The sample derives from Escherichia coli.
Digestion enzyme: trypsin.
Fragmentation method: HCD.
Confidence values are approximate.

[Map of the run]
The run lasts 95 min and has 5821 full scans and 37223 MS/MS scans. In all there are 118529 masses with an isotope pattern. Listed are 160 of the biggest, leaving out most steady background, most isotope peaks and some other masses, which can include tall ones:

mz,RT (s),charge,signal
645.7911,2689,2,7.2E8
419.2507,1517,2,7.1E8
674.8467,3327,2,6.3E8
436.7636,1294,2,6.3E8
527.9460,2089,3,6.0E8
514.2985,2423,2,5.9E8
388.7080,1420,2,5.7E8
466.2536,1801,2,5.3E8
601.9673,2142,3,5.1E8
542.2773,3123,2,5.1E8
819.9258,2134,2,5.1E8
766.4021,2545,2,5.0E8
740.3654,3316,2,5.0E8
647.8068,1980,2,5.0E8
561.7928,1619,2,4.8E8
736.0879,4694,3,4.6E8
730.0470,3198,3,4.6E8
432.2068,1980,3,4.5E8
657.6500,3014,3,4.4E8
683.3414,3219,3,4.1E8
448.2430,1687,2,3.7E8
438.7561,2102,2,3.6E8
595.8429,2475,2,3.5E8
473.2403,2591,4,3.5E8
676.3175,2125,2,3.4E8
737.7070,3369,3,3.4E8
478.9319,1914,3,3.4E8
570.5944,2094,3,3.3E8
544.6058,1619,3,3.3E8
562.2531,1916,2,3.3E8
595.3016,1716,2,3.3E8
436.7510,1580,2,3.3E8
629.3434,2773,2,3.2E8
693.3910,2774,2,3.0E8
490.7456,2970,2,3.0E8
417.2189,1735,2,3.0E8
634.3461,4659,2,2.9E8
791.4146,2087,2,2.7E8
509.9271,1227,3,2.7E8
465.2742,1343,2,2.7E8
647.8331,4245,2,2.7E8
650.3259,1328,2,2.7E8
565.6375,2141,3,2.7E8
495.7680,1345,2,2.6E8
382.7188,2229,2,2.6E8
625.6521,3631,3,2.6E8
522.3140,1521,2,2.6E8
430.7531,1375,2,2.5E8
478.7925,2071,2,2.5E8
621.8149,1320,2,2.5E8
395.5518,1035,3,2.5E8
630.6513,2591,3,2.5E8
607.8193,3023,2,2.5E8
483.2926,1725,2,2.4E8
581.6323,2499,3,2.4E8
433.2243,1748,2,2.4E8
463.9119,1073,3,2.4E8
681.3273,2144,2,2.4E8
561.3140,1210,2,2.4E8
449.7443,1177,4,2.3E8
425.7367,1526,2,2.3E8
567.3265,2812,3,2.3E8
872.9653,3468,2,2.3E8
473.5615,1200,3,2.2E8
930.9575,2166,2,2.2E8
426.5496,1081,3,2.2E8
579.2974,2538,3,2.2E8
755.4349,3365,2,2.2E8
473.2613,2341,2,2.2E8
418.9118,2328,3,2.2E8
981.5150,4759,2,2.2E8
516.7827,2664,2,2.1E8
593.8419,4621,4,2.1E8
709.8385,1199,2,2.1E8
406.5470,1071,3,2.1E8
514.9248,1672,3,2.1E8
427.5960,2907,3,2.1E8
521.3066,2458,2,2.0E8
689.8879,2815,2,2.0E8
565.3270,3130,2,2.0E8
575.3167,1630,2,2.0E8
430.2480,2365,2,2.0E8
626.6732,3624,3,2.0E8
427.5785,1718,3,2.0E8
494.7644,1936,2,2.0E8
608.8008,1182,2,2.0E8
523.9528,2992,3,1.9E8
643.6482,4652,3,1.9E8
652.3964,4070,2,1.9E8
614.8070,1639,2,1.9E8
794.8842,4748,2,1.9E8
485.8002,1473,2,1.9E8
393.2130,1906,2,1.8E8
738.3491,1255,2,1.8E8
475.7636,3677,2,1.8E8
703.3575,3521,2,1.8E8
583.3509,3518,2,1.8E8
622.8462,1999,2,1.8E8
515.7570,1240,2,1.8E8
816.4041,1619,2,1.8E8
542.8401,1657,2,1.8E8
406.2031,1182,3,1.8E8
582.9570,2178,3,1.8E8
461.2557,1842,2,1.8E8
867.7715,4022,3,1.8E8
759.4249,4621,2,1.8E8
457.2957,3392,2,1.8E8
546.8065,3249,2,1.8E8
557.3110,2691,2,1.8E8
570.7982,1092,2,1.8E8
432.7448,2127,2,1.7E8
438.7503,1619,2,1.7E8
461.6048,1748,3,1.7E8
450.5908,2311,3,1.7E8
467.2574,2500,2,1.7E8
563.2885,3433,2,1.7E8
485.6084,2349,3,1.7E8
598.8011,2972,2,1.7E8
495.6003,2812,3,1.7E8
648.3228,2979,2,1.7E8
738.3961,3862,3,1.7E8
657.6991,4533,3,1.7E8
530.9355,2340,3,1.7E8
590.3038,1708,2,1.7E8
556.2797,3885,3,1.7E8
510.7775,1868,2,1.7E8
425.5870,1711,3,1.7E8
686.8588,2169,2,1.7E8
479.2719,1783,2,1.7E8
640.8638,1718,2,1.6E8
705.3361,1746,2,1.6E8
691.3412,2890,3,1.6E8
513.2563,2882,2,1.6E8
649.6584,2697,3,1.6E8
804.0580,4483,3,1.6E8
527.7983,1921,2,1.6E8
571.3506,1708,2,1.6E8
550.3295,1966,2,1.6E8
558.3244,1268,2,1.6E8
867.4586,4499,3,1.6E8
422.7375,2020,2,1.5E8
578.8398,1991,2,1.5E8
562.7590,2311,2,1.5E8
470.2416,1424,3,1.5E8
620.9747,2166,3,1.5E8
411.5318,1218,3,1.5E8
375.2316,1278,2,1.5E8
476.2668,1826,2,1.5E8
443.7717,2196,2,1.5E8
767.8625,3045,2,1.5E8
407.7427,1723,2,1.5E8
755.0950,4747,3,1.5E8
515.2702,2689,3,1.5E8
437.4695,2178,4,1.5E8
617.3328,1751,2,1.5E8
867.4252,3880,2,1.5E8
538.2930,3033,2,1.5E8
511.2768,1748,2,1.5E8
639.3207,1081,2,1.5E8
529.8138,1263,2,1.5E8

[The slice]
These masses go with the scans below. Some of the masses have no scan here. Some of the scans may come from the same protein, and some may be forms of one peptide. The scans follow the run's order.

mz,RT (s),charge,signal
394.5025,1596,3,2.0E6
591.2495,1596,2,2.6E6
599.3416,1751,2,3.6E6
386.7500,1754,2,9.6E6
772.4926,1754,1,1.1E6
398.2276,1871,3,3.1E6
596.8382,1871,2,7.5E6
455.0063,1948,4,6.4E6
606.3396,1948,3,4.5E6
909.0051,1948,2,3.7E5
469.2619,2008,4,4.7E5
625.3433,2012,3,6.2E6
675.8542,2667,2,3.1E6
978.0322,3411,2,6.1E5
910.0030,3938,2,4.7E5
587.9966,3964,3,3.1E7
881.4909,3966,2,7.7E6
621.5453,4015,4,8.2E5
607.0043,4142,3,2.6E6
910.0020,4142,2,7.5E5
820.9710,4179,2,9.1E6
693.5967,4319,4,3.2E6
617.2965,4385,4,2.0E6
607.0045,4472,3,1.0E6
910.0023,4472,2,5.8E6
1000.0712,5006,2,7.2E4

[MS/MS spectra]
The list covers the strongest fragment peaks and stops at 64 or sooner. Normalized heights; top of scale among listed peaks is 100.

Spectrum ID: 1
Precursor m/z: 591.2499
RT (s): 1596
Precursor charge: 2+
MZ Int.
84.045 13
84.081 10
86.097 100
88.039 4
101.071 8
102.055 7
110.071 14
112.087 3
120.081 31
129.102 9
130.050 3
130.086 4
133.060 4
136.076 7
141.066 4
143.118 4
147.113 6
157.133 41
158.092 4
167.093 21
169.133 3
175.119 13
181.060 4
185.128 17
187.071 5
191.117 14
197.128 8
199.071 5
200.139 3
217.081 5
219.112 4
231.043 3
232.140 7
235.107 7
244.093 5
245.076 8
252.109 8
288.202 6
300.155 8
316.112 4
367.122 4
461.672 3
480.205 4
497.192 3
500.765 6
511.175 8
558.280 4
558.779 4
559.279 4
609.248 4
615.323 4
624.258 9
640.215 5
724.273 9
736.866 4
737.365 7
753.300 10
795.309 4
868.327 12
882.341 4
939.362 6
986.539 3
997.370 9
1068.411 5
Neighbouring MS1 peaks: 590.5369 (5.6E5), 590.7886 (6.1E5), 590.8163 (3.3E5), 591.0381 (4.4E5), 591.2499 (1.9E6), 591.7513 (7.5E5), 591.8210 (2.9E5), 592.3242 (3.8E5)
Identified fragments:
mz,ion
84.045,E-18 immonium
86.097,L/I immonium
88.039,D immonium
102.055,E immonium
112.087,R-17 immonium
157.133,a(2)
158.092,y(1)-17
175.119,y(1)
185.128,b(2)
232.140,y(2)
300.155,b(3)
316.112,internal ADE
640.215,y(3)
753.300,y(4)
882.341,y(5)
997.370,y(6)
1068.411,y(7)
Suggested sequence: LADELC(+305.07)GR, 90%

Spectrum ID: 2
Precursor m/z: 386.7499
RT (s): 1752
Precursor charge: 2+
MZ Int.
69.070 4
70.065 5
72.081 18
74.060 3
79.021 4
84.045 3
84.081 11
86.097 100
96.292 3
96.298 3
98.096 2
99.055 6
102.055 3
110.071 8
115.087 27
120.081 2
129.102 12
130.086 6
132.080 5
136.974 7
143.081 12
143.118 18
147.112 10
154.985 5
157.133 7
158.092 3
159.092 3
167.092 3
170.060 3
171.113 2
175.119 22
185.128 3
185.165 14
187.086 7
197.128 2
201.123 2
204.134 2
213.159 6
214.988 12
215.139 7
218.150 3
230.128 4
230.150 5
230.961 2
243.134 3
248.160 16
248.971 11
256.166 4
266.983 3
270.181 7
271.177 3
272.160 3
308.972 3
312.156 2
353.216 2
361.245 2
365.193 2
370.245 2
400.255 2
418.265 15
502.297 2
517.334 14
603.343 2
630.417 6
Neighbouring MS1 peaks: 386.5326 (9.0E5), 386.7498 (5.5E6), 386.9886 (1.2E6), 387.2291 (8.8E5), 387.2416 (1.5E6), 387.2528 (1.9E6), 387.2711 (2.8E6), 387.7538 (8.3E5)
Identified fragments:
mz,ion
72.081,V immonium
74.060,T immonium
84.081,K-17 immonium
86.097,L/I immonium
115.087,a(2)
129.102,y(1)-18
130.086,y(1)-17
143.081,b(2)
143.118,internal GL-28
147.112,y(1)
157.133,internal AI-28
171.113,internal GL
185.128,internal AI
185.165,internal IV-28
197.128,internal LT-18
201.123,y(4)-17^2
213.159,internal IV
215.139,internal LT
230.150,y(2)-18
248.160,y(2)
256.166,b(3)
270.181,internal IVG
272.160,internal GLT
361.245,y(3)
400.255,y(4)-18
418.265,y(4)
517.334,y(5)
630.417,y(6)
Suggested sequence: AAIVGLTK, 99%

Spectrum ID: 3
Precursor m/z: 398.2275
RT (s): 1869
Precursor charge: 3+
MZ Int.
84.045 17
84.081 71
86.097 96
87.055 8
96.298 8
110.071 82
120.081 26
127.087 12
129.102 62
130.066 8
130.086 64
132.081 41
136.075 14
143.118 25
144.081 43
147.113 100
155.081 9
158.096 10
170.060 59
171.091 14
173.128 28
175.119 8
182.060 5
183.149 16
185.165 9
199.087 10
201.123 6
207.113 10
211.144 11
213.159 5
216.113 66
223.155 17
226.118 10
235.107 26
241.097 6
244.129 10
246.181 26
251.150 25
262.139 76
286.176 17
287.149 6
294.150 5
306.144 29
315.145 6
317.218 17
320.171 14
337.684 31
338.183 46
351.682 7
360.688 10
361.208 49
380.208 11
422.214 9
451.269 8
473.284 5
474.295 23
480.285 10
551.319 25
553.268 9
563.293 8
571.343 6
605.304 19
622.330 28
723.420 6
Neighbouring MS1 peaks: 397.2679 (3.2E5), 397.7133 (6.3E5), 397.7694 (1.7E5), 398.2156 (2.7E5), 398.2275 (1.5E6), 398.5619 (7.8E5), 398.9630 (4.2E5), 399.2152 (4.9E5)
Identified fragments:
mz,ion
84.081,K-17 immonium
86.097,L/I immonium
87.055,N immonium
110.071,H immonium
127.087,internal GP-28
129.102,y(1)-18
130.086,y(1)-17
147.113,y(1)
155.081,internal GP
173.128,a(2)
183.149,internal PI-28
185.165,internal IV-28
201.123,b(2)
211.144,internal PI
213.159,internal IV
223.155,internal LH-28
244.129,y(2)-18
251.150,internal LH
262.139,y(2)
286.176,y(5)^2
320.171,b(3)-18
338.183,b(3)
351.682,b(7)-17^2
361.208,y(3)
422.214,internal HLNG
451.269,b(4)
474.295,y(4)
571.343,y(5)
605.304,b(6)-17
622.330,b(6)
Suggested sequence: SLHLNGPIVDK, 99%

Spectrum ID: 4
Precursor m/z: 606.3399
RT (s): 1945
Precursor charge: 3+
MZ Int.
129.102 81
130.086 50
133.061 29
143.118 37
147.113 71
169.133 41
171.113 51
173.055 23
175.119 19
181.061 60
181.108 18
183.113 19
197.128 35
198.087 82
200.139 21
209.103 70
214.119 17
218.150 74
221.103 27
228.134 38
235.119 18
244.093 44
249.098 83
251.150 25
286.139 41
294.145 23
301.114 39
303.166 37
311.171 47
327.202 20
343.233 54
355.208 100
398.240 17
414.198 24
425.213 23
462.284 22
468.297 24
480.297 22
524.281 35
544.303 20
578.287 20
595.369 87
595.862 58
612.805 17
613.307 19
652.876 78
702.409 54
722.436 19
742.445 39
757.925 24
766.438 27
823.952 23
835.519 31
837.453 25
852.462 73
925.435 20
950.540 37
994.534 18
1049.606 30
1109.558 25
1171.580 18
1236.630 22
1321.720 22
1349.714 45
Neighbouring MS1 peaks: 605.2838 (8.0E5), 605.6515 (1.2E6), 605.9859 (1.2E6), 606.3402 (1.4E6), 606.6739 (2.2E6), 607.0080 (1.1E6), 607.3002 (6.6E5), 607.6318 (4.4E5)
Identified fragments:
mz,ion
129.102,y(1)-18
130.086,y(1)-17
143.118,a(2)
147.113,y(1)
171.113,b(2)
200.139,y(2)-18
218.150,y(2)
286.139,b(3)
301.114,internal GDQ
355.208,y(3)
414.198,b(4)
468.297,y(4)
652.876,y(12)^2
702.409,y(13)^2
757.925,y(14)-17^2
766.438,y(14)^2
823.952,y(15)^2
852.462,y(16)^2
1321.720,a(13)
1349.714,b(13)
Suggested sequence: LGDQVDGQRPLAVIHAK, 99%

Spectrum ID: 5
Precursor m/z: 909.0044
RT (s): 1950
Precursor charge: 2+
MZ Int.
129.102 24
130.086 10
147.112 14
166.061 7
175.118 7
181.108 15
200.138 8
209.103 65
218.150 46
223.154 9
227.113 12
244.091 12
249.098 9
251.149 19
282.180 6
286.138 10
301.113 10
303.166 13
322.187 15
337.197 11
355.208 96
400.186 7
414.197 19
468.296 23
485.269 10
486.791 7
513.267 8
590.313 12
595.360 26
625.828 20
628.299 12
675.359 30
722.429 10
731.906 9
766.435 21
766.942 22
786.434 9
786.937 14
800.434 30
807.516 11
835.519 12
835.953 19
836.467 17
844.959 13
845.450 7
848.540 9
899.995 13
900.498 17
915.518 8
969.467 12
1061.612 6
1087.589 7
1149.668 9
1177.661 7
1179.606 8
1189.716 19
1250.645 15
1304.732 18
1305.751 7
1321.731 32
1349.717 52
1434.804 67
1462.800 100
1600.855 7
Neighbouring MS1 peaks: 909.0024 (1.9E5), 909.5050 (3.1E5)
Same neutral mass as scan 4, at another charge and at about the same time. Shared peaks include scan 4's b(3), b(4), b(13), y(1), y(2), y(3), y(4) and y(14)^2.
Identified fragments:
mz,ion
129.102,y(1)-18
130.086,y(1)-17
147.112,y(1)
181.108,internal HA-28
200.138,y(2)-18
209.103,internal HA
218.150,y(2)
223.154,internal IH-28
244.091,internal DQ
251.149,internal IH
282.180,internal PLA
286.138,b(3)
301.113,internal GDQ
322.187,internal IHA
337.197,y(3)-18
355.208,y(3)
400.186,internal GDQV
414.197,b(4)
468.296,y(4)
485.269,a(5)
513.267,b(5)
590.313,b(11)^2
595.360,y(11)^2
625.828,b(12)^2
628.299,b(6)
675.359,b(13)^2
731.906,b(14)^2
766.435,y(14)^2
766.942,y(14)^2 13C
800.434,b(15)^2
835.953,b(16)^2
848.540,y(8)
899.995,parent-18^2
900.498,parent-17^2
969.467,b(9)
1179.606,b(11)
1189.716,y(11)
1250.645,b(12)
1304.732,y(12)
1349.717,b(13)
1434.804,a(14)
1462.800,b(14)
Suggested sequence: LGDQVDGQRPLAVIHAK, 99%

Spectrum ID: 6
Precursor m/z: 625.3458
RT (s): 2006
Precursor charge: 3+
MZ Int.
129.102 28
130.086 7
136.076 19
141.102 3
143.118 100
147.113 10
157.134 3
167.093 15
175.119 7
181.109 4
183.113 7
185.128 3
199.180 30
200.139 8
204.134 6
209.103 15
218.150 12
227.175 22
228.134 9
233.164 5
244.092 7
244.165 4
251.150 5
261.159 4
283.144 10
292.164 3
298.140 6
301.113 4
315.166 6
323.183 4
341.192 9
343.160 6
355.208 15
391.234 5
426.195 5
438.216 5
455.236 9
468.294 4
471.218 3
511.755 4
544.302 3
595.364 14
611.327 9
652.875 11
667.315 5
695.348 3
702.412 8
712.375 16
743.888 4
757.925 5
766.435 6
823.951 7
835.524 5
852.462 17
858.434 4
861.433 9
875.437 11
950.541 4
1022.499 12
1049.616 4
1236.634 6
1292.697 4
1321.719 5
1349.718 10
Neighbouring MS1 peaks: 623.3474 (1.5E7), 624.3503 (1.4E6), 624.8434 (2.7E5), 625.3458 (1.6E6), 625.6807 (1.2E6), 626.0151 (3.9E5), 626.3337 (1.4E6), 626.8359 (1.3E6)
Relative to scan 4, the neutral mass is about 57.02 Da heavier. Shared peaks include scan 4's y(2), y(3), y(4), y(12)^2, y(13)^2, y(14)^2, y(15)^2 and y(16)^2. Shifted by that mass: that scan's b(2) to 228.134, b(3) to 343.160, b(4) to 471.218.
Identified fragments:
mz,ion
129.102,y(1)-18
130.086,y(1)-17
143.118,a(1)
147.113,y(1)
157.134,internal LA-28
181.109,internal HA-28
185.128,internal LA
200.139,a(2)
209.103,internal HA
218.150,y(2)
228.134,b(2)
244.092,internal DQ
251.150,internal IH
301.113,internal GDQ
315.166,a(3)
343.160,b(3)
355.208,y(3)
468.294,y(4)
471.218,b(4)
595.364,y(11)^2
652.875,y(12)^2
702.412,y(13)^2
757.925,y(14)-17^2
766.435,y(14)^2
823.951,y(15)^2
852.462,y(16)^2
1236.634,b(11)
Suggested sequence: (+57.02)-LGDQVDGQRPLAVIHAK, 85%

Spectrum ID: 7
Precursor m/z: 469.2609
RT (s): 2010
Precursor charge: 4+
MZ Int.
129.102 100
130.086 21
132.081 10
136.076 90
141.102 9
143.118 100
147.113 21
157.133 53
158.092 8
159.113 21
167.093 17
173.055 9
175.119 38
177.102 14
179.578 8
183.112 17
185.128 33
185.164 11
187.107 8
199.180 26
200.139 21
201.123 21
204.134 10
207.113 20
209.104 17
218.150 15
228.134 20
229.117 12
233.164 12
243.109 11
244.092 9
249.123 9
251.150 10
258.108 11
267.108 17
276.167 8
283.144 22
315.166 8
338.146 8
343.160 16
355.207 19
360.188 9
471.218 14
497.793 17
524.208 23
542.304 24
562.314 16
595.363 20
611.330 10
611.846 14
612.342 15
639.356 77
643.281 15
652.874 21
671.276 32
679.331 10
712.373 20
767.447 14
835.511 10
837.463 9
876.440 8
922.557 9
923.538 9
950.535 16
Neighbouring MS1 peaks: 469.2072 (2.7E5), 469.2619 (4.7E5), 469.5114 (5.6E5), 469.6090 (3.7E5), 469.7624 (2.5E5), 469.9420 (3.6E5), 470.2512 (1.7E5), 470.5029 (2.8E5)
Same neutral mass as scan 6, at another charge and at about the same time. Shared peaks include scan 6's b(2), b(3), b(4), y(1), y(2), y(3), y(11)^2 and y(12)^2.
Identified fragments:
mz,ion
129.102,y(1)-18
130.086,y(1)-17
143.118,a(1)
147.113,y(1)
200.139,a(2)
201.123,y(2)-17
218.150,y(2)
228.134,b(2)
315.166,a(3)
343.160,b(3)
355.207,y(3)
471.218,b(4)
595.363,y(11)^2
652.874,y(12)^2
Suggested sequence: (+57.02)-LGDQVDGQRPLAVIHAK, 75%

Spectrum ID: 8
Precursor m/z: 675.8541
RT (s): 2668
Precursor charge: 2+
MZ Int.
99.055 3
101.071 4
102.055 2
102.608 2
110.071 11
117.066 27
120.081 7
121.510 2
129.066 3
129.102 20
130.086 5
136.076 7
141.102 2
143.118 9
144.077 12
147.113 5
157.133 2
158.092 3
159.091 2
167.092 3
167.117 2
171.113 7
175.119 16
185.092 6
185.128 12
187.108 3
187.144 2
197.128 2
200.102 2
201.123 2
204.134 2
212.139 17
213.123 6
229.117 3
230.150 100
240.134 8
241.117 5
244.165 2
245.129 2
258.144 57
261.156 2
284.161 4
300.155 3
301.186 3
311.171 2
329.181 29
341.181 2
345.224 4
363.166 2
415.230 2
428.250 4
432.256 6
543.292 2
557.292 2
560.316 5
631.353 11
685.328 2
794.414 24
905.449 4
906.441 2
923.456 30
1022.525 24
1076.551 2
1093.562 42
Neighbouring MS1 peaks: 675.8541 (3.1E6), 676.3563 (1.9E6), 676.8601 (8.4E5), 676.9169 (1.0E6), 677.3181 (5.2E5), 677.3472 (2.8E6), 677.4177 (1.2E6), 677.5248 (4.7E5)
Identified fragments:
mz,ion
101.071,Q immonium
102.055,E immonium
117.066,a(1)
136.076,Y immonium
143.118,internal AV-28
157.133,internal LA-28
158.092,y(1)-17
171.113,internal AV
175.119,y(1)
185.128,internal LA
200.102,internal AQ
201.123,internal VE-28
229.117,internal VE
230.150,a(2)
240.134,b(2)-18
258.144,b(2)
300.155,internal AVE
301.186,a(3)
311.171,b(3)-18
329.181,b(3)
345.224,y(3)
363.166,internal YAQ
415.230,y(4)-17
428.250,b(4)
432.256,y(4)
543.292,y(5)-17
557.292,b(5)
560.316,y(5)
631.353,y(6)
794.414,y(7)
905.449,y(8)-18
923.456,y(8)
1022.525,y(9)
1093.562,y(10)
Suggested sequence: (+57.02)-SLAVEYAQSGIR, 55%

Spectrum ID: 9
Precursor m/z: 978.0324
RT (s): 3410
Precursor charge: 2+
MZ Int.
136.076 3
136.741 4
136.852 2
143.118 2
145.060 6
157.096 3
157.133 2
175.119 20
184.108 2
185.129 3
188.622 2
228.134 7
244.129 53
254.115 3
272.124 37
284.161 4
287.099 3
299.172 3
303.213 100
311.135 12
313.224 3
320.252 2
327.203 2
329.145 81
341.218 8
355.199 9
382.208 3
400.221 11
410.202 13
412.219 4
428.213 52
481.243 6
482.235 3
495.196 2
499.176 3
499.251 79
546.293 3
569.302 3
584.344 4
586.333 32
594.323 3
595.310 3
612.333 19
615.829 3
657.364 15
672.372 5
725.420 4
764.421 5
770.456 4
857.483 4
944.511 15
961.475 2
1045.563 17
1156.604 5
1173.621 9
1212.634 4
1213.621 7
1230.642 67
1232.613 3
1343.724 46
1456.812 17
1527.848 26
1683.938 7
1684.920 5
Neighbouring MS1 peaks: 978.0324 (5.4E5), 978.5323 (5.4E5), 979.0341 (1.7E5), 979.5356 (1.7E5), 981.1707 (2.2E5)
Identified fragments:
mz,ion
145.060,a(1)
157.096,internal VG
157.133,internal AI-28
175.119,y(1)
185.129,internal AI
228.134,internal GVA
244.129,a(2)
254.115,b(2)-18
272.124,b(2)
299.172,internal IGQ
303.213,y(2)
311.135,b(3)-18
327.203,internal VGVA
329.145,b(3)
341.218,internal GVAI
400.221,a(4)
410.202,b(4)-18
412.219,internal PADK
428.213,b(4)
481.243,b(5)-18
499.251,b(5)
569.302,y(5)-17
584.344,a(6)
586.333,y(5)
594.323,b(6)-18
612.333,b(6)
615.829,y(12)^2
657.364,y(6)
672.372,y(13)^2
725.420,b(7)
764.421,y(15)^2
770.456,y(7)
857.483,y(8)
944.511,y(9)
1045.563,y(10)
1156.604,y(11)-17
1173.621,y(11)
1212.634,y(12)-18
1213.621,y(12)-17
1230.642,y(12)
1343.724,y(13)
1456.812,y(14)
1527.848,y(15)
1683.938,y(17)
Suggested sequence: (+57.02)-DVGVAIIGQTSSLAPADKR, 35%; D(+57.02)VGVAIIGQTSSLAPADKR, 20%
Same sequence; the site is what is uncertain.

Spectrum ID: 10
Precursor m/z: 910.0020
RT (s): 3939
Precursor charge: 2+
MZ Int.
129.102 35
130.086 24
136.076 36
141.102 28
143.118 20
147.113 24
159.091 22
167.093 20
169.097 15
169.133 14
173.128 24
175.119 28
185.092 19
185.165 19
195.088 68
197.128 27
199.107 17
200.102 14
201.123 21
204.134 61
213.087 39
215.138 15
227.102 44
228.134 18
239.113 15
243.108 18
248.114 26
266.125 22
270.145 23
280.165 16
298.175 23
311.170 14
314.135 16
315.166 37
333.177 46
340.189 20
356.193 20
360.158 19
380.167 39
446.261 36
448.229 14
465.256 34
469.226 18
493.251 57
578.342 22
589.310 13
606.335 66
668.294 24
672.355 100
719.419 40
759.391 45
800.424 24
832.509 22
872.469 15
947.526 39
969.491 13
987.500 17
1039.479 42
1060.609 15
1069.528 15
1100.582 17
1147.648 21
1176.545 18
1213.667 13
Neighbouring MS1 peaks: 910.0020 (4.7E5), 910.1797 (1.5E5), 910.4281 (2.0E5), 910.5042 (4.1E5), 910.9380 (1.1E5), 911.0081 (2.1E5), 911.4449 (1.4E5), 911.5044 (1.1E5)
Identified fragments:
mz,ion
129.102,y(1)-18
130.086,y(1)-17
147.113,y(1)
167.093,a(2)
173.128,internal IS-28
185.092,internal SP
195.088,b(2)
199.107,internal PE-28
201.123,internal IS
227.102,internal PE
228.134,internal NL
243.108,internal GAN
248.114,b(3)-18
266.125,b(3)
280.165,internal ISP-18
298.175,internal ISP
314.135,internal SPE
315.166,y(2)-18
333.177,y(2)
340.189,internal PEI
356.193,internal GANL
380.167,b(4)
446.261,y(3)
465.256,a(5)
493.251,b(5)
578.342,a(6)
589.310,b(6)-17
606.335,b(6)
672.355,y(5)
719.419,b(7)
759.391,y(6)
832.509,b(8)
872.469,y(7)
947.526,b(9)
969.491,y(8)-18
987.500,y(8)
1060.609,b(10)
1100.582,y(9)
1147.648,b(11)
1213.667,y(10)
Suggested sequence: HGANLILLDISPEIE(+57.02)K, 75%

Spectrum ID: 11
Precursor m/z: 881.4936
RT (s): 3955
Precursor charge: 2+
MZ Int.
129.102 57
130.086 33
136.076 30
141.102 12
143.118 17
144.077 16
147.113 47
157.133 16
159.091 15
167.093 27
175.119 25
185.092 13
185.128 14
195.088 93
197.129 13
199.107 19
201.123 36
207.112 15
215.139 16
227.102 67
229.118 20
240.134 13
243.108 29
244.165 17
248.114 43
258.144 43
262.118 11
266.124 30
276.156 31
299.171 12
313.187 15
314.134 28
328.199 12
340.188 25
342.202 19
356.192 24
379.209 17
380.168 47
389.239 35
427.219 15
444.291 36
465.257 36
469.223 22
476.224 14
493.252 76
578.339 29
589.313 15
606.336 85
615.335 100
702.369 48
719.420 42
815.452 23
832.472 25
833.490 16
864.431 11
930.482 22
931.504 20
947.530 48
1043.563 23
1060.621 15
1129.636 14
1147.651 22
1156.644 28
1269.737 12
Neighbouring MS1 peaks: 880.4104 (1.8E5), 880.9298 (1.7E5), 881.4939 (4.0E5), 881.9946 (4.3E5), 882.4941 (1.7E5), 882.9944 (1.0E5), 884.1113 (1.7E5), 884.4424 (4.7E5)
Identified fragments:
mz,ion
129.102,y(1)-18
130.086,y(1)-17
147.113,y(1)
167.093,a(2)
185.092,internal SP
195.088,b(2)
199.107,internal PE-28
201.123,internal IS
227.102,internal PE
229.118,internal LD
243.108,internal GAN
248.114,b(3)-18
258.144,y(2)-18
266.124,b(3)
276.156,y(2)
299.171,internal ANL
314.134,internal SPE
340.188,internal PEI
342.202,internal LLD
356.192,internal GANL
380.168,b(4)
389.239,y(3)
427.219,internal ISPE
465.257,a(5)
476.224,b(5)-17
493.252,b(5)
578.339,a(6)
589.313,b(6)-17
606.336,b(6)
615.335,y(5)
702.369,y(6)
719.420,b(7)
815.452,y(7)
930.482,y(8)
947.530,b(9)
1043.563,y(9)
1060.621,b(10)
1129.636,b(11)-18
1147.651,b(11)
1156.644,y(10)
1269.737,y(11)
Suggested sequence: HGANLILLDISPEIEK, 99%

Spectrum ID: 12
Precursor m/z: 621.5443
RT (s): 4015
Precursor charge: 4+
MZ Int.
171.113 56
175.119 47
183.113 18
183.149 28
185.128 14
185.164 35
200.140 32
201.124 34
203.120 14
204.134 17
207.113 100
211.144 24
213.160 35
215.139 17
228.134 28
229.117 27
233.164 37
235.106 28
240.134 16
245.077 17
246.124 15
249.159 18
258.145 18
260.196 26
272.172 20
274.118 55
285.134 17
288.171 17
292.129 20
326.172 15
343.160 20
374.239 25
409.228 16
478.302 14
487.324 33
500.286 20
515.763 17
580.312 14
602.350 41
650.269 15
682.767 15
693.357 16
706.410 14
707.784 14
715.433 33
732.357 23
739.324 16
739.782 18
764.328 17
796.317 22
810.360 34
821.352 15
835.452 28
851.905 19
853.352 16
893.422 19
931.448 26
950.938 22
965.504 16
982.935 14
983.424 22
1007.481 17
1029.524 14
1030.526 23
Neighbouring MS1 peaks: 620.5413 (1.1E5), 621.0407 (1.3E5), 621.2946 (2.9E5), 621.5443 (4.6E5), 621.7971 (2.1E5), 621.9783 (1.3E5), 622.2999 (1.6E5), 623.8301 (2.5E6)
Identified fragments:
mz,ion
171.113,b(2)
240.134,b(3)-18
258.145,b(3)
260.196,y(2)
274.118,internal GSF-18
292.129,internal GSF
343.160,internal DIN
374.239,y(3)
487.324,y(4)
500.286,y(8)^2
602.350,y(5)
693.357,y(11)^2
715.433,y(6)
851.905,y(14)^2
950.938,y(16)-64^2
982.935,y(16)^2
Suggested sequence: LGSFLDM(+15.99)SDDDRDFHIDINIK via the M+1 peak, 99%

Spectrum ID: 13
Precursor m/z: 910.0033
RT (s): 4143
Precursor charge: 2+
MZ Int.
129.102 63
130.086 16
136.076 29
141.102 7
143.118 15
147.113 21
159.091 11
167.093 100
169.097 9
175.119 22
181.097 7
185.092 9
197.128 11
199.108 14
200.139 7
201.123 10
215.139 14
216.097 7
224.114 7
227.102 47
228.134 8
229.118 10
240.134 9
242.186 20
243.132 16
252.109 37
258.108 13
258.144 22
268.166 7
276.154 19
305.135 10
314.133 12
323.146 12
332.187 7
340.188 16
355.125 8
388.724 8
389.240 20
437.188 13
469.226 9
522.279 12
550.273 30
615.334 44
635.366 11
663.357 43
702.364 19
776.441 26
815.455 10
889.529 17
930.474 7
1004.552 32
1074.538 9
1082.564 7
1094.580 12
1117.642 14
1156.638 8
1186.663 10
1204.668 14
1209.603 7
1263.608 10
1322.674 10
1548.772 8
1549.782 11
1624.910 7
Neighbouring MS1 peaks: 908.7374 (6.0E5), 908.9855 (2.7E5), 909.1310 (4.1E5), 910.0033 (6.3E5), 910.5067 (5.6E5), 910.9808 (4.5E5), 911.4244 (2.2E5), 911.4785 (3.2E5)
Against scan 11, this peptide measures about 57.02 Da heavier. Shared peaks include scan 11's y(1), y(2), y(3), y(5), y(6), y(7), y(8) and y(10). Shifted by that mass: that scan's b(2) to 252.109, b(3) to 323.146, b(4) to 437.188, b(5) to 550.273, b(6) to 663.357.
Identified fragments:
mz,ion
129.102,y(1)-18
130.086,y(1)-17
147.113,y(1)
167.093,a(1)
185.092,internal SP
199.108,internal PE-28
200.139,internal NL-28
201.123,internal IS
215.139,internal EI-28
224.114,a(2)
227.102,internal PE
228.134,internal NL
229.118,internal LD
243.132,internal EI
252.109,b(2)
258.144,y(2)-18
276.154,y(2)
305.135,b(3)-18
314.133,internal SPE
323.146,b(3)
340.188,internal PEI
389.240,y(3)
437.188,b(4)
469.226,internal PEIE
522.279,y(9)^2
550.273,b(5)
615.334,y(5)
635.366,y(11)^2
663.357,b(6)
702.364,y(6)
776.441,b(7)
815.455,y(7)
889.529,b(8)
930.474,y(8)
1004.552,b(9)
1117.642,b(10)
1156.638,y(10)
1186.663,b(11)-18
1204.668,b(11)
1624.910,y(15)
Suggested sequence: H(+57.02)GANLILLDISPEIEK, 70%; (+57.02)-HGANLILLDISPEIEK, 15%
Same sequence; the site is what is uncertain.

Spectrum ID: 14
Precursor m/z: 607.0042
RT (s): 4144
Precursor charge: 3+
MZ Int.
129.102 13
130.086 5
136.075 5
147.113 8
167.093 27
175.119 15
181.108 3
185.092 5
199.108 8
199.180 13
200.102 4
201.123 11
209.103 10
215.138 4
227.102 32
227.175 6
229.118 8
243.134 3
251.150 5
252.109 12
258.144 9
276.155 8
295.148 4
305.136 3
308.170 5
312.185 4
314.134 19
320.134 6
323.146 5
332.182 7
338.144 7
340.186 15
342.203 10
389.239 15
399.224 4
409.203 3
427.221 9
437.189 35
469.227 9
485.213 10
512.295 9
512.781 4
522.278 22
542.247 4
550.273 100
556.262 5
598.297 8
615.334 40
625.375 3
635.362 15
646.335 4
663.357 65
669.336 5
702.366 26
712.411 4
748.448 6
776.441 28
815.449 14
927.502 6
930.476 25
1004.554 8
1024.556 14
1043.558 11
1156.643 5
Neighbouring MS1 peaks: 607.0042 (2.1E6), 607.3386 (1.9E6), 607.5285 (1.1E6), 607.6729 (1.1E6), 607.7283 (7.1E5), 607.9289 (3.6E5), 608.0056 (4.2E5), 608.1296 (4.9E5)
Relative to scan 11, this peptide measures about 57.02 Da heavier. Recurring here: scan 11's y(2), y(3), y(5), y(6), y(7), y(8), y(9) and y(10). Moved by the same mass: that scan's b(2) to 252.109, b(3) to 323.146, b(4) to 437.189, b(5) to 550.273, b(6) to 663.357.
Identified fragments:
mz,ion
129.102,y(1)-18
130.086,y(1)-17
147.113,y(1)
167.093,a(1)
185.092,internal SP
199.108,internal PE-28
199.180,internal LI-28
201.123,internal IS
215.138,internal EI-28
227.102,internal PE
227.175,internal LI
229.118,internal LD
243.134,internal EI
252.109,b(2)
258.144,y(2)-18
276.155,y(2)
295.148,a(3)
305.136,b(3)-18
308.170,y(5)^2
314.134,internal SPE
323.146,b(3)
332.182,b(6)^2
340.186,internal PEI
342.203,internal LLD
389.239,y(3)
399.224,y(7)-18^2
427.221,internal ISPE
437.189,b(4)
469.227,internal PEIE
522.278,a(5)
550.273,b(5)
615.334,y(5)
635.362,y(11)^2
646.335,b(6)-17
663.357,b(6)
702.366,y(6)
748.448,a(7)
776.441,b(7)
815.449,y(7)
930.476,y(8)
1004.554,b(9)
1043.558,y(9)
1156.643,y(10)
Suggested sequence: (+57.02)-HGANLILLDISPEIEK, 55%; H(+57.02)GANLILLDISPEIEK, 20%
Same sequence; the site is what is uncertain.

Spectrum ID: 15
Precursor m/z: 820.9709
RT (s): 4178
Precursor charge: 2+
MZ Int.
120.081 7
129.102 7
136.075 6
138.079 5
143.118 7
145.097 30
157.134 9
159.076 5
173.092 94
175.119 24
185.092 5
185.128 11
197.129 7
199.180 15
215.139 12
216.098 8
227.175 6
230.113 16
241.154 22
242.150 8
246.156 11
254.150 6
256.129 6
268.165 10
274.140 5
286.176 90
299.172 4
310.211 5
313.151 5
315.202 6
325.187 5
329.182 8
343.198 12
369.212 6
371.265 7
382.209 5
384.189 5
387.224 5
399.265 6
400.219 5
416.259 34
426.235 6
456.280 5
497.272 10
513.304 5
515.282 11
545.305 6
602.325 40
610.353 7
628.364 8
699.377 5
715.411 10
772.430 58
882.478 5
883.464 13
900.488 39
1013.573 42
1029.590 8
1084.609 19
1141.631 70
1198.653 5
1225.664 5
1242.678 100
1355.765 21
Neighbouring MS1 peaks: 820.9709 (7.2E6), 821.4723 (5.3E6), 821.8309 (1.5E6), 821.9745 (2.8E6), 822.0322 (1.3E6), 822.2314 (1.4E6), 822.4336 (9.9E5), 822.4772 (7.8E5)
Identified fragments:
mz,ion
145.097,a(2)
157.134,internal AL-28
159.076,internal TG
173.092,b(2)
175.119,y(1)
185.128,internal AL
197.129,internal IT-18
199.180,internal LI-28
215.139,internal IT
227.175,internal LI
230.113,internal TGA
242.150,internal LQ
246.156,y(2)
268.165,b(3)-18
286.176,b(3)
299.172,internal LQG
343.198,internal ITGA
416.259,y(4)
545.305,y(5)
602.325,y(6)
610.353,b(7)-18
628.364,b(7)
715.411,y(7)
772.430,y(8)
882.478,y(9)-18
883.464,y(9)-17
900.488,y(9)
1013.573,y(10)
1084.609,y(11)
1141.631,y(12)
1242.678,y(13)
1355.765,y(14)
Suggested sequence: TALITGALQGIGEGIAR, 99%

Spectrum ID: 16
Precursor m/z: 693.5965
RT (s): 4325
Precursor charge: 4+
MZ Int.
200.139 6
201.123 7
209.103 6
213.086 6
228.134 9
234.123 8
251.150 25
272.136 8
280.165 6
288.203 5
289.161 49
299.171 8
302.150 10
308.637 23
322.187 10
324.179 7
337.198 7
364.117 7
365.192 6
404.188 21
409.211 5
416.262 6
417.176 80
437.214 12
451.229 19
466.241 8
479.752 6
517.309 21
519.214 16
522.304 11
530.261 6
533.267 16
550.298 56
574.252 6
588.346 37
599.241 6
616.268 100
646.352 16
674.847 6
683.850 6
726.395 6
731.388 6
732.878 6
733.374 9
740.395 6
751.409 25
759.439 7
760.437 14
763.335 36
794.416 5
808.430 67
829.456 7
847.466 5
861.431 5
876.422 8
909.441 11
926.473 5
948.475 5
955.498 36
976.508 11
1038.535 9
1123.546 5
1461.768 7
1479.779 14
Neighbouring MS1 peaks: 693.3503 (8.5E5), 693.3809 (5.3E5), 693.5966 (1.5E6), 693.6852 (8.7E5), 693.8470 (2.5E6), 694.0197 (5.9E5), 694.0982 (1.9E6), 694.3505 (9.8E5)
Identified fragments:
mz,ion
200.139,a(3)
201.123,internal SI
213.086,internal PD
228.134,b(3)
272.136,y(2)-17
289.161,y(2)
302.150,internal PGF
308.637,y(5)^2
337.198,a(4)
365.192,b(4)
404.188,y(3)
417.176,internal PGFD
466.241,b(5)
519.214,y(4)
530.261,internal PGFDI
599.241,y(5)-17
616.268,y(5)
674.847,b(14)-18^2
683.850,b(14)^2
731.388,b(15)-18^2
740.395,b(15)^2
763.335,y(6)
794.416,b(9)
808.430,b(17)-18^2
876.422,y(7)
909.441,b(10)
948.475,b(19)^2
1461.768,b(15)-18
1479.779,b(15)
Suggested sequence: GLGHTGGTLDKLESIPGFDIFPDDNR, 99%

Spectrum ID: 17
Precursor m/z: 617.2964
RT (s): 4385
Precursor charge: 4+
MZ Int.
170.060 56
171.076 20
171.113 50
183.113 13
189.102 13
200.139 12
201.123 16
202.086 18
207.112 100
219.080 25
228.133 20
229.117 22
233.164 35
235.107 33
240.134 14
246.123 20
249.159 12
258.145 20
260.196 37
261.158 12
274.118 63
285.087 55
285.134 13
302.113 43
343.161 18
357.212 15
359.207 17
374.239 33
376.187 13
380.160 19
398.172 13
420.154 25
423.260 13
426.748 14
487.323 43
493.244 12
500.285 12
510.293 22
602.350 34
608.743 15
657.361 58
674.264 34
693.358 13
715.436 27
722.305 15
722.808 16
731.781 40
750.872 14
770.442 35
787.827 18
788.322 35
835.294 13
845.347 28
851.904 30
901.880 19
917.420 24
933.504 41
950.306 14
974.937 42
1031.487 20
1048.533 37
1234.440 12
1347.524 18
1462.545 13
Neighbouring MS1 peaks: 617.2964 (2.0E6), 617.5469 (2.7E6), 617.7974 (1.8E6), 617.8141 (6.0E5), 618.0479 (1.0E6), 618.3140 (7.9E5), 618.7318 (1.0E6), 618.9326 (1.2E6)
Identified fragments:
mz,ion
171.113,b(2)
240.134,b(3)-18
258.145,b(3)
260.196,y(2)
343.161,internal DIN
357.212,y(3)-17
374.239,y(3)
376.187,internal FLD
426.748,y(7)^2
487.323,y(4)
500.285,y(8)^2
602.350,y(5)
693.358,y(11)^2
715.436,y(6)
750.872,y(12)^2
851.904,y(14)^2
917.420,y(15)^2
974.937,y(16)^2
1031.487,y(17)^2
Suggested sequence: LGSFLDMSDDDRDFHIDINIK, 99%

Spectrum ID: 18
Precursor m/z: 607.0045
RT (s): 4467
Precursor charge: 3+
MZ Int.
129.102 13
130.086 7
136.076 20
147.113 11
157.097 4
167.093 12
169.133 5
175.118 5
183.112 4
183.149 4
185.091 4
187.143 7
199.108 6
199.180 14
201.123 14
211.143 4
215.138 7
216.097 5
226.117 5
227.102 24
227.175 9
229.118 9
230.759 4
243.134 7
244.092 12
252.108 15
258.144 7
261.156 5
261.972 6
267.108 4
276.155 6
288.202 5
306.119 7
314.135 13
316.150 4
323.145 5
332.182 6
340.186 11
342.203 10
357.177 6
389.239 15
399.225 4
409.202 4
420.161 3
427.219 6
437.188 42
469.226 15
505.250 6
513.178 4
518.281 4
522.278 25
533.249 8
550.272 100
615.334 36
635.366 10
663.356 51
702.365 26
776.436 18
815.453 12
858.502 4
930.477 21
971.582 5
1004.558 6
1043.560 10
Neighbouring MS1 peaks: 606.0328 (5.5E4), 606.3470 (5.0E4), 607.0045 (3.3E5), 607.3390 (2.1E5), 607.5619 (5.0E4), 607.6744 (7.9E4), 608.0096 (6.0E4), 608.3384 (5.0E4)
Against scan 11, this peptide measures about 57.02 Da heavier. Shared peaks include scan 11's y(1), y(2), y(3), y(5), y(6), y(7), y(8) and y(9). Moved by the same mass: that scan's b(2) to 252.108, b(3) to 323.145, b(4) to 437.188, b(5) to 550.272, b(6) to 663.356.
Identified fragments:
mz,ion
129.102,y(1)-18
130.086,y(1)-17
147.113,y(1)
157.097,internal SP-28
167.093,a(1)
183.112,internal IS-18
185.091,internal SP
199.108,internal PE-28
199.180,internal LI-28
201.123,internal IS
215.138,internal EI-28
227.102,internal PE
227.175,internal LI
229.118,internal LD
243.134,internal EI
252.108,b(2)
258.144,y(2)-18
276.155,y(2)
314.135,internal SPE
316.150,internal DIS
323.145,b(3)
332.182,b(6)^2
340.186,internal PEI
342.203,internal LLD
389.239,y(3)
399.225,y(7)-18^2
420.161,b(4)-17
427.219,internal ISPE
437.188,b(4)
469.226,internal PEIE
518.281,y(4)
522.278,y(9)^2
533.249,b(5)-17
550.272,b(5)
615.334,y(5)
635.366,y(11)^2
663.356,b(6)
702.365,y(6)
776.436,b(7)
815.453,y(7)
930.477,y(8)
1004.558,b(9)
1043.560,y(9)
Suggested sequence: (+57.02)-HGANLILLDISPEIEK, 65%; H(+57.02)GANLILLDISPEIEK, 5%
Same sequence; the site is what is uncertain.

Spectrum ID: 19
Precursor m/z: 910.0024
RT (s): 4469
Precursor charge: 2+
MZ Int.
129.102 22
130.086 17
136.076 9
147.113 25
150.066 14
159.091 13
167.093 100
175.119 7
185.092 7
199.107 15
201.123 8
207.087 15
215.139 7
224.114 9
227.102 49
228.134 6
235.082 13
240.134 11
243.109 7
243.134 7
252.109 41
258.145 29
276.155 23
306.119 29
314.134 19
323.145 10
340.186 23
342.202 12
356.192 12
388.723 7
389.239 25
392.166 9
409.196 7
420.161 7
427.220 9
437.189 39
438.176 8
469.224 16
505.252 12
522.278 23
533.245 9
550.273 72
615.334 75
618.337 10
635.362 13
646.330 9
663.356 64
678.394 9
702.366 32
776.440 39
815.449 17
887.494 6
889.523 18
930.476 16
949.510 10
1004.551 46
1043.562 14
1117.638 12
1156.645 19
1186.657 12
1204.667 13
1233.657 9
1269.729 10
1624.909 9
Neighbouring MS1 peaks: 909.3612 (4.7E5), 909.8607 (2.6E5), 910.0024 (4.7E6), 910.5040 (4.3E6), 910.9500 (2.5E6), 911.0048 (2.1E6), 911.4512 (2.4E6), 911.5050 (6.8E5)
Identified fragments:
mz,ion
129.102,y(1)-18
130.086,y(1)-17
147.113,y(1)
167.093,a(1)
185.092,internal SP
199.107,internal PE-28
201.123,internal IS
215.139,internal EI-28
224.114,a(2)
227.102,internal PE
228.134,internal NL
243.109,internal GAN
243.134,internal EI
252.109,b(2)
258.145,y(2)-18
276.155,y(2)
314.134,internal SPE
323.145,b(3)
340.186,internal PEI
342.202,internal LLD
356.192,internal GANL
389.239,y(3)
409.196,a(4)
420.161,b(4)-17
427.220,internal ISPE
437.189,b(4)
522.278,a(5)
533.245,b(5)-17
550.273,b(5)
615.334,y(5)
635.362,y(11)^2
646.330,b(6)-17
663.356,b(6)
702.366,y(6)
776.440,b(7)
815.449,y(7)
889.523,b(8)
930.476,y(8)
1004.551,b(9)
1043.562,y(9)
1117.638,b(10)
1156.645,y(10)
1186.657,b(11)-18
1204.667,b(11)
1269.729,y(11)
1624.909,y(15)
Suggested sequence: H(+57.02)GANLILLDISPEIEK, 45%; (+57.02)-HGANLILLDISPEIEK, 40%
Same sequence; the site is what is uncertain.

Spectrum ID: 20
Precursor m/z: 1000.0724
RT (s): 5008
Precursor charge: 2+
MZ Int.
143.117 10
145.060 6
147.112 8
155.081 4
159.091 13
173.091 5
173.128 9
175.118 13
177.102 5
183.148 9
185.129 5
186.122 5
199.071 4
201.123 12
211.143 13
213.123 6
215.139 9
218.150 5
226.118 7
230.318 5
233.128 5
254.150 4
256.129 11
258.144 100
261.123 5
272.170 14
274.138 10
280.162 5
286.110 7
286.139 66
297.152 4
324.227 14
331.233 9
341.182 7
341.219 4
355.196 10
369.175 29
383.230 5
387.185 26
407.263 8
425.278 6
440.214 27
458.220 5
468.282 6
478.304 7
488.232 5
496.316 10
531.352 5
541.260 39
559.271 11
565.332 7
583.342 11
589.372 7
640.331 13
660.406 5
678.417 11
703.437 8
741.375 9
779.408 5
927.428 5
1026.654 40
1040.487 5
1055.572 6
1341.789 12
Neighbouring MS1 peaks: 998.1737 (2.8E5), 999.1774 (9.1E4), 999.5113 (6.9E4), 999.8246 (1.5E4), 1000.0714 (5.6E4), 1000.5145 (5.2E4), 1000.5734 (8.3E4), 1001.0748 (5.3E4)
Identified fragments:
mz,ion
145.060,a(1)
147.112,y(1)
155.081,internal TA-18
173.091,internal TA
183.148,internal IP-28
185.129,internal LA
201.123,y(2)-17
211.143,internal IP
215.139,internal IT
218.150,y(2)
256.129,internal TAT-18
258.144,a(2)
274.138,internal TAT
286.139,b(2)
324.227,internal IPL
331.233,y(3)
369.175,b(3)-18
387.185,b(3)
425.278,internal PLIT
440.214,b(4)-18
458.220,b(4)
496.316,internal PLITA
531.352,y(5)
541.260,b(5)-18
559.271,b(5)
583.342,internal PLITAS
640.331,b(6)-18
703.437,y(7)
1026.654,y(10)
1341.789,y(13)
Suggested sequence: (+57.02)-DITATVDSIPLITASILAK, 75%

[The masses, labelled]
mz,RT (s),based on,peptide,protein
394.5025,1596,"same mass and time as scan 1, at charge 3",LADELC(+305.07)GR,ucpA
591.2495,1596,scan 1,LADELC(+305.07)GR,ucpA
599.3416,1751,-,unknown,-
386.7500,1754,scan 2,AAIVGLTK,ucpA
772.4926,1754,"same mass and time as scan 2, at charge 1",AAIVGLTK,ucpA
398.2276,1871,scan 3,SLHLNGPIVDK,deoA
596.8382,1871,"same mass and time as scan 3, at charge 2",SLHLNGPIVDK,deoA
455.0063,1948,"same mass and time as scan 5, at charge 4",LGDQVDGQRPLAVIHAK,deoA
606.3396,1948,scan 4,LGDQVDGQRPLAVIHAK,deoA
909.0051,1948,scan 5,LGDQVDGQRPLAVIHAK,deoA
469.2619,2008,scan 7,(+57.02)-LGDQVDGQRPLAVIHAK (uncertain),"deoA, if the peptide is right"
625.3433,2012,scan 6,(+57.02)-LGDQVDGQRPLAVIHAK,deoA
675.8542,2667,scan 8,(+57.02)-SLAVEYAQSGIR (uncertain),"ucpA, if the peptide is right"
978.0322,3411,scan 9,(+57.02)-DVGVAIIGQTSSLAPADKR (only a guess),"deoA, if the peptide is right"
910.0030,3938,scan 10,HGANLILLDISPEIE(+57.02)K (uncertain),"ucpA, if the peptide is right"
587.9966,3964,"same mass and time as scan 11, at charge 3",HGANLILLDISPEIEK,ucpA
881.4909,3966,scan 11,HGANLILLDISPEIEK,ucpA
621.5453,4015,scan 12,LGSFLDM(+15.99)SDDDRDFHIDINIK via the M+1 peak,ucpA
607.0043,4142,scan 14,(+57.02)-HGANLILLDISPEIEK (uncertain),"ucpA, if the peptide is right"
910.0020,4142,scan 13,H(+57.02)GANLILLDISPEIEK (site uncertain),ucpA
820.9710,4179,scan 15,TALITGALQGIGEGIAR,ucpA
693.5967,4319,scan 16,GLGHTGGTLDKLESIPGFDIFPDDNR,deoA
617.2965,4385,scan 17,LGSFLDMSDDDRDFHIDINIK,ucpA
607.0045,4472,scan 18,(+57.02)-HGANLILLDISPEIEK (uncertain),"ucpA, if the peptide is right"
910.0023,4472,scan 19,H(+57.02)GANLILLDISPEIEK (site uncertain),ucpA
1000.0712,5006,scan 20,(+57.02)-DITATVDSIPLITASILAK (uncertain),"deoA, if the peptide is right"

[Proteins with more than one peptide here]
- Scans 1, 2, 11, 12, 13, 15, 17 and 19: 5 peptides of Oxidoreductase UcpA (ucpA, Q8XBJ4). These scans cover residues 8-24, 29-52, 95-115 and 160-167 of its 263 residues. Scans 8, 10, 14 and 18 may belong here too.
- Scans 3, 4, 5, 6 and 16: 3 peptides of Thymidine phosphorylase (deoA, Q8XB35). These scans cover residues 74-84, 116-141 and 389-405 of its 440 residues. Scans 7, 9 and 20 may belong here too.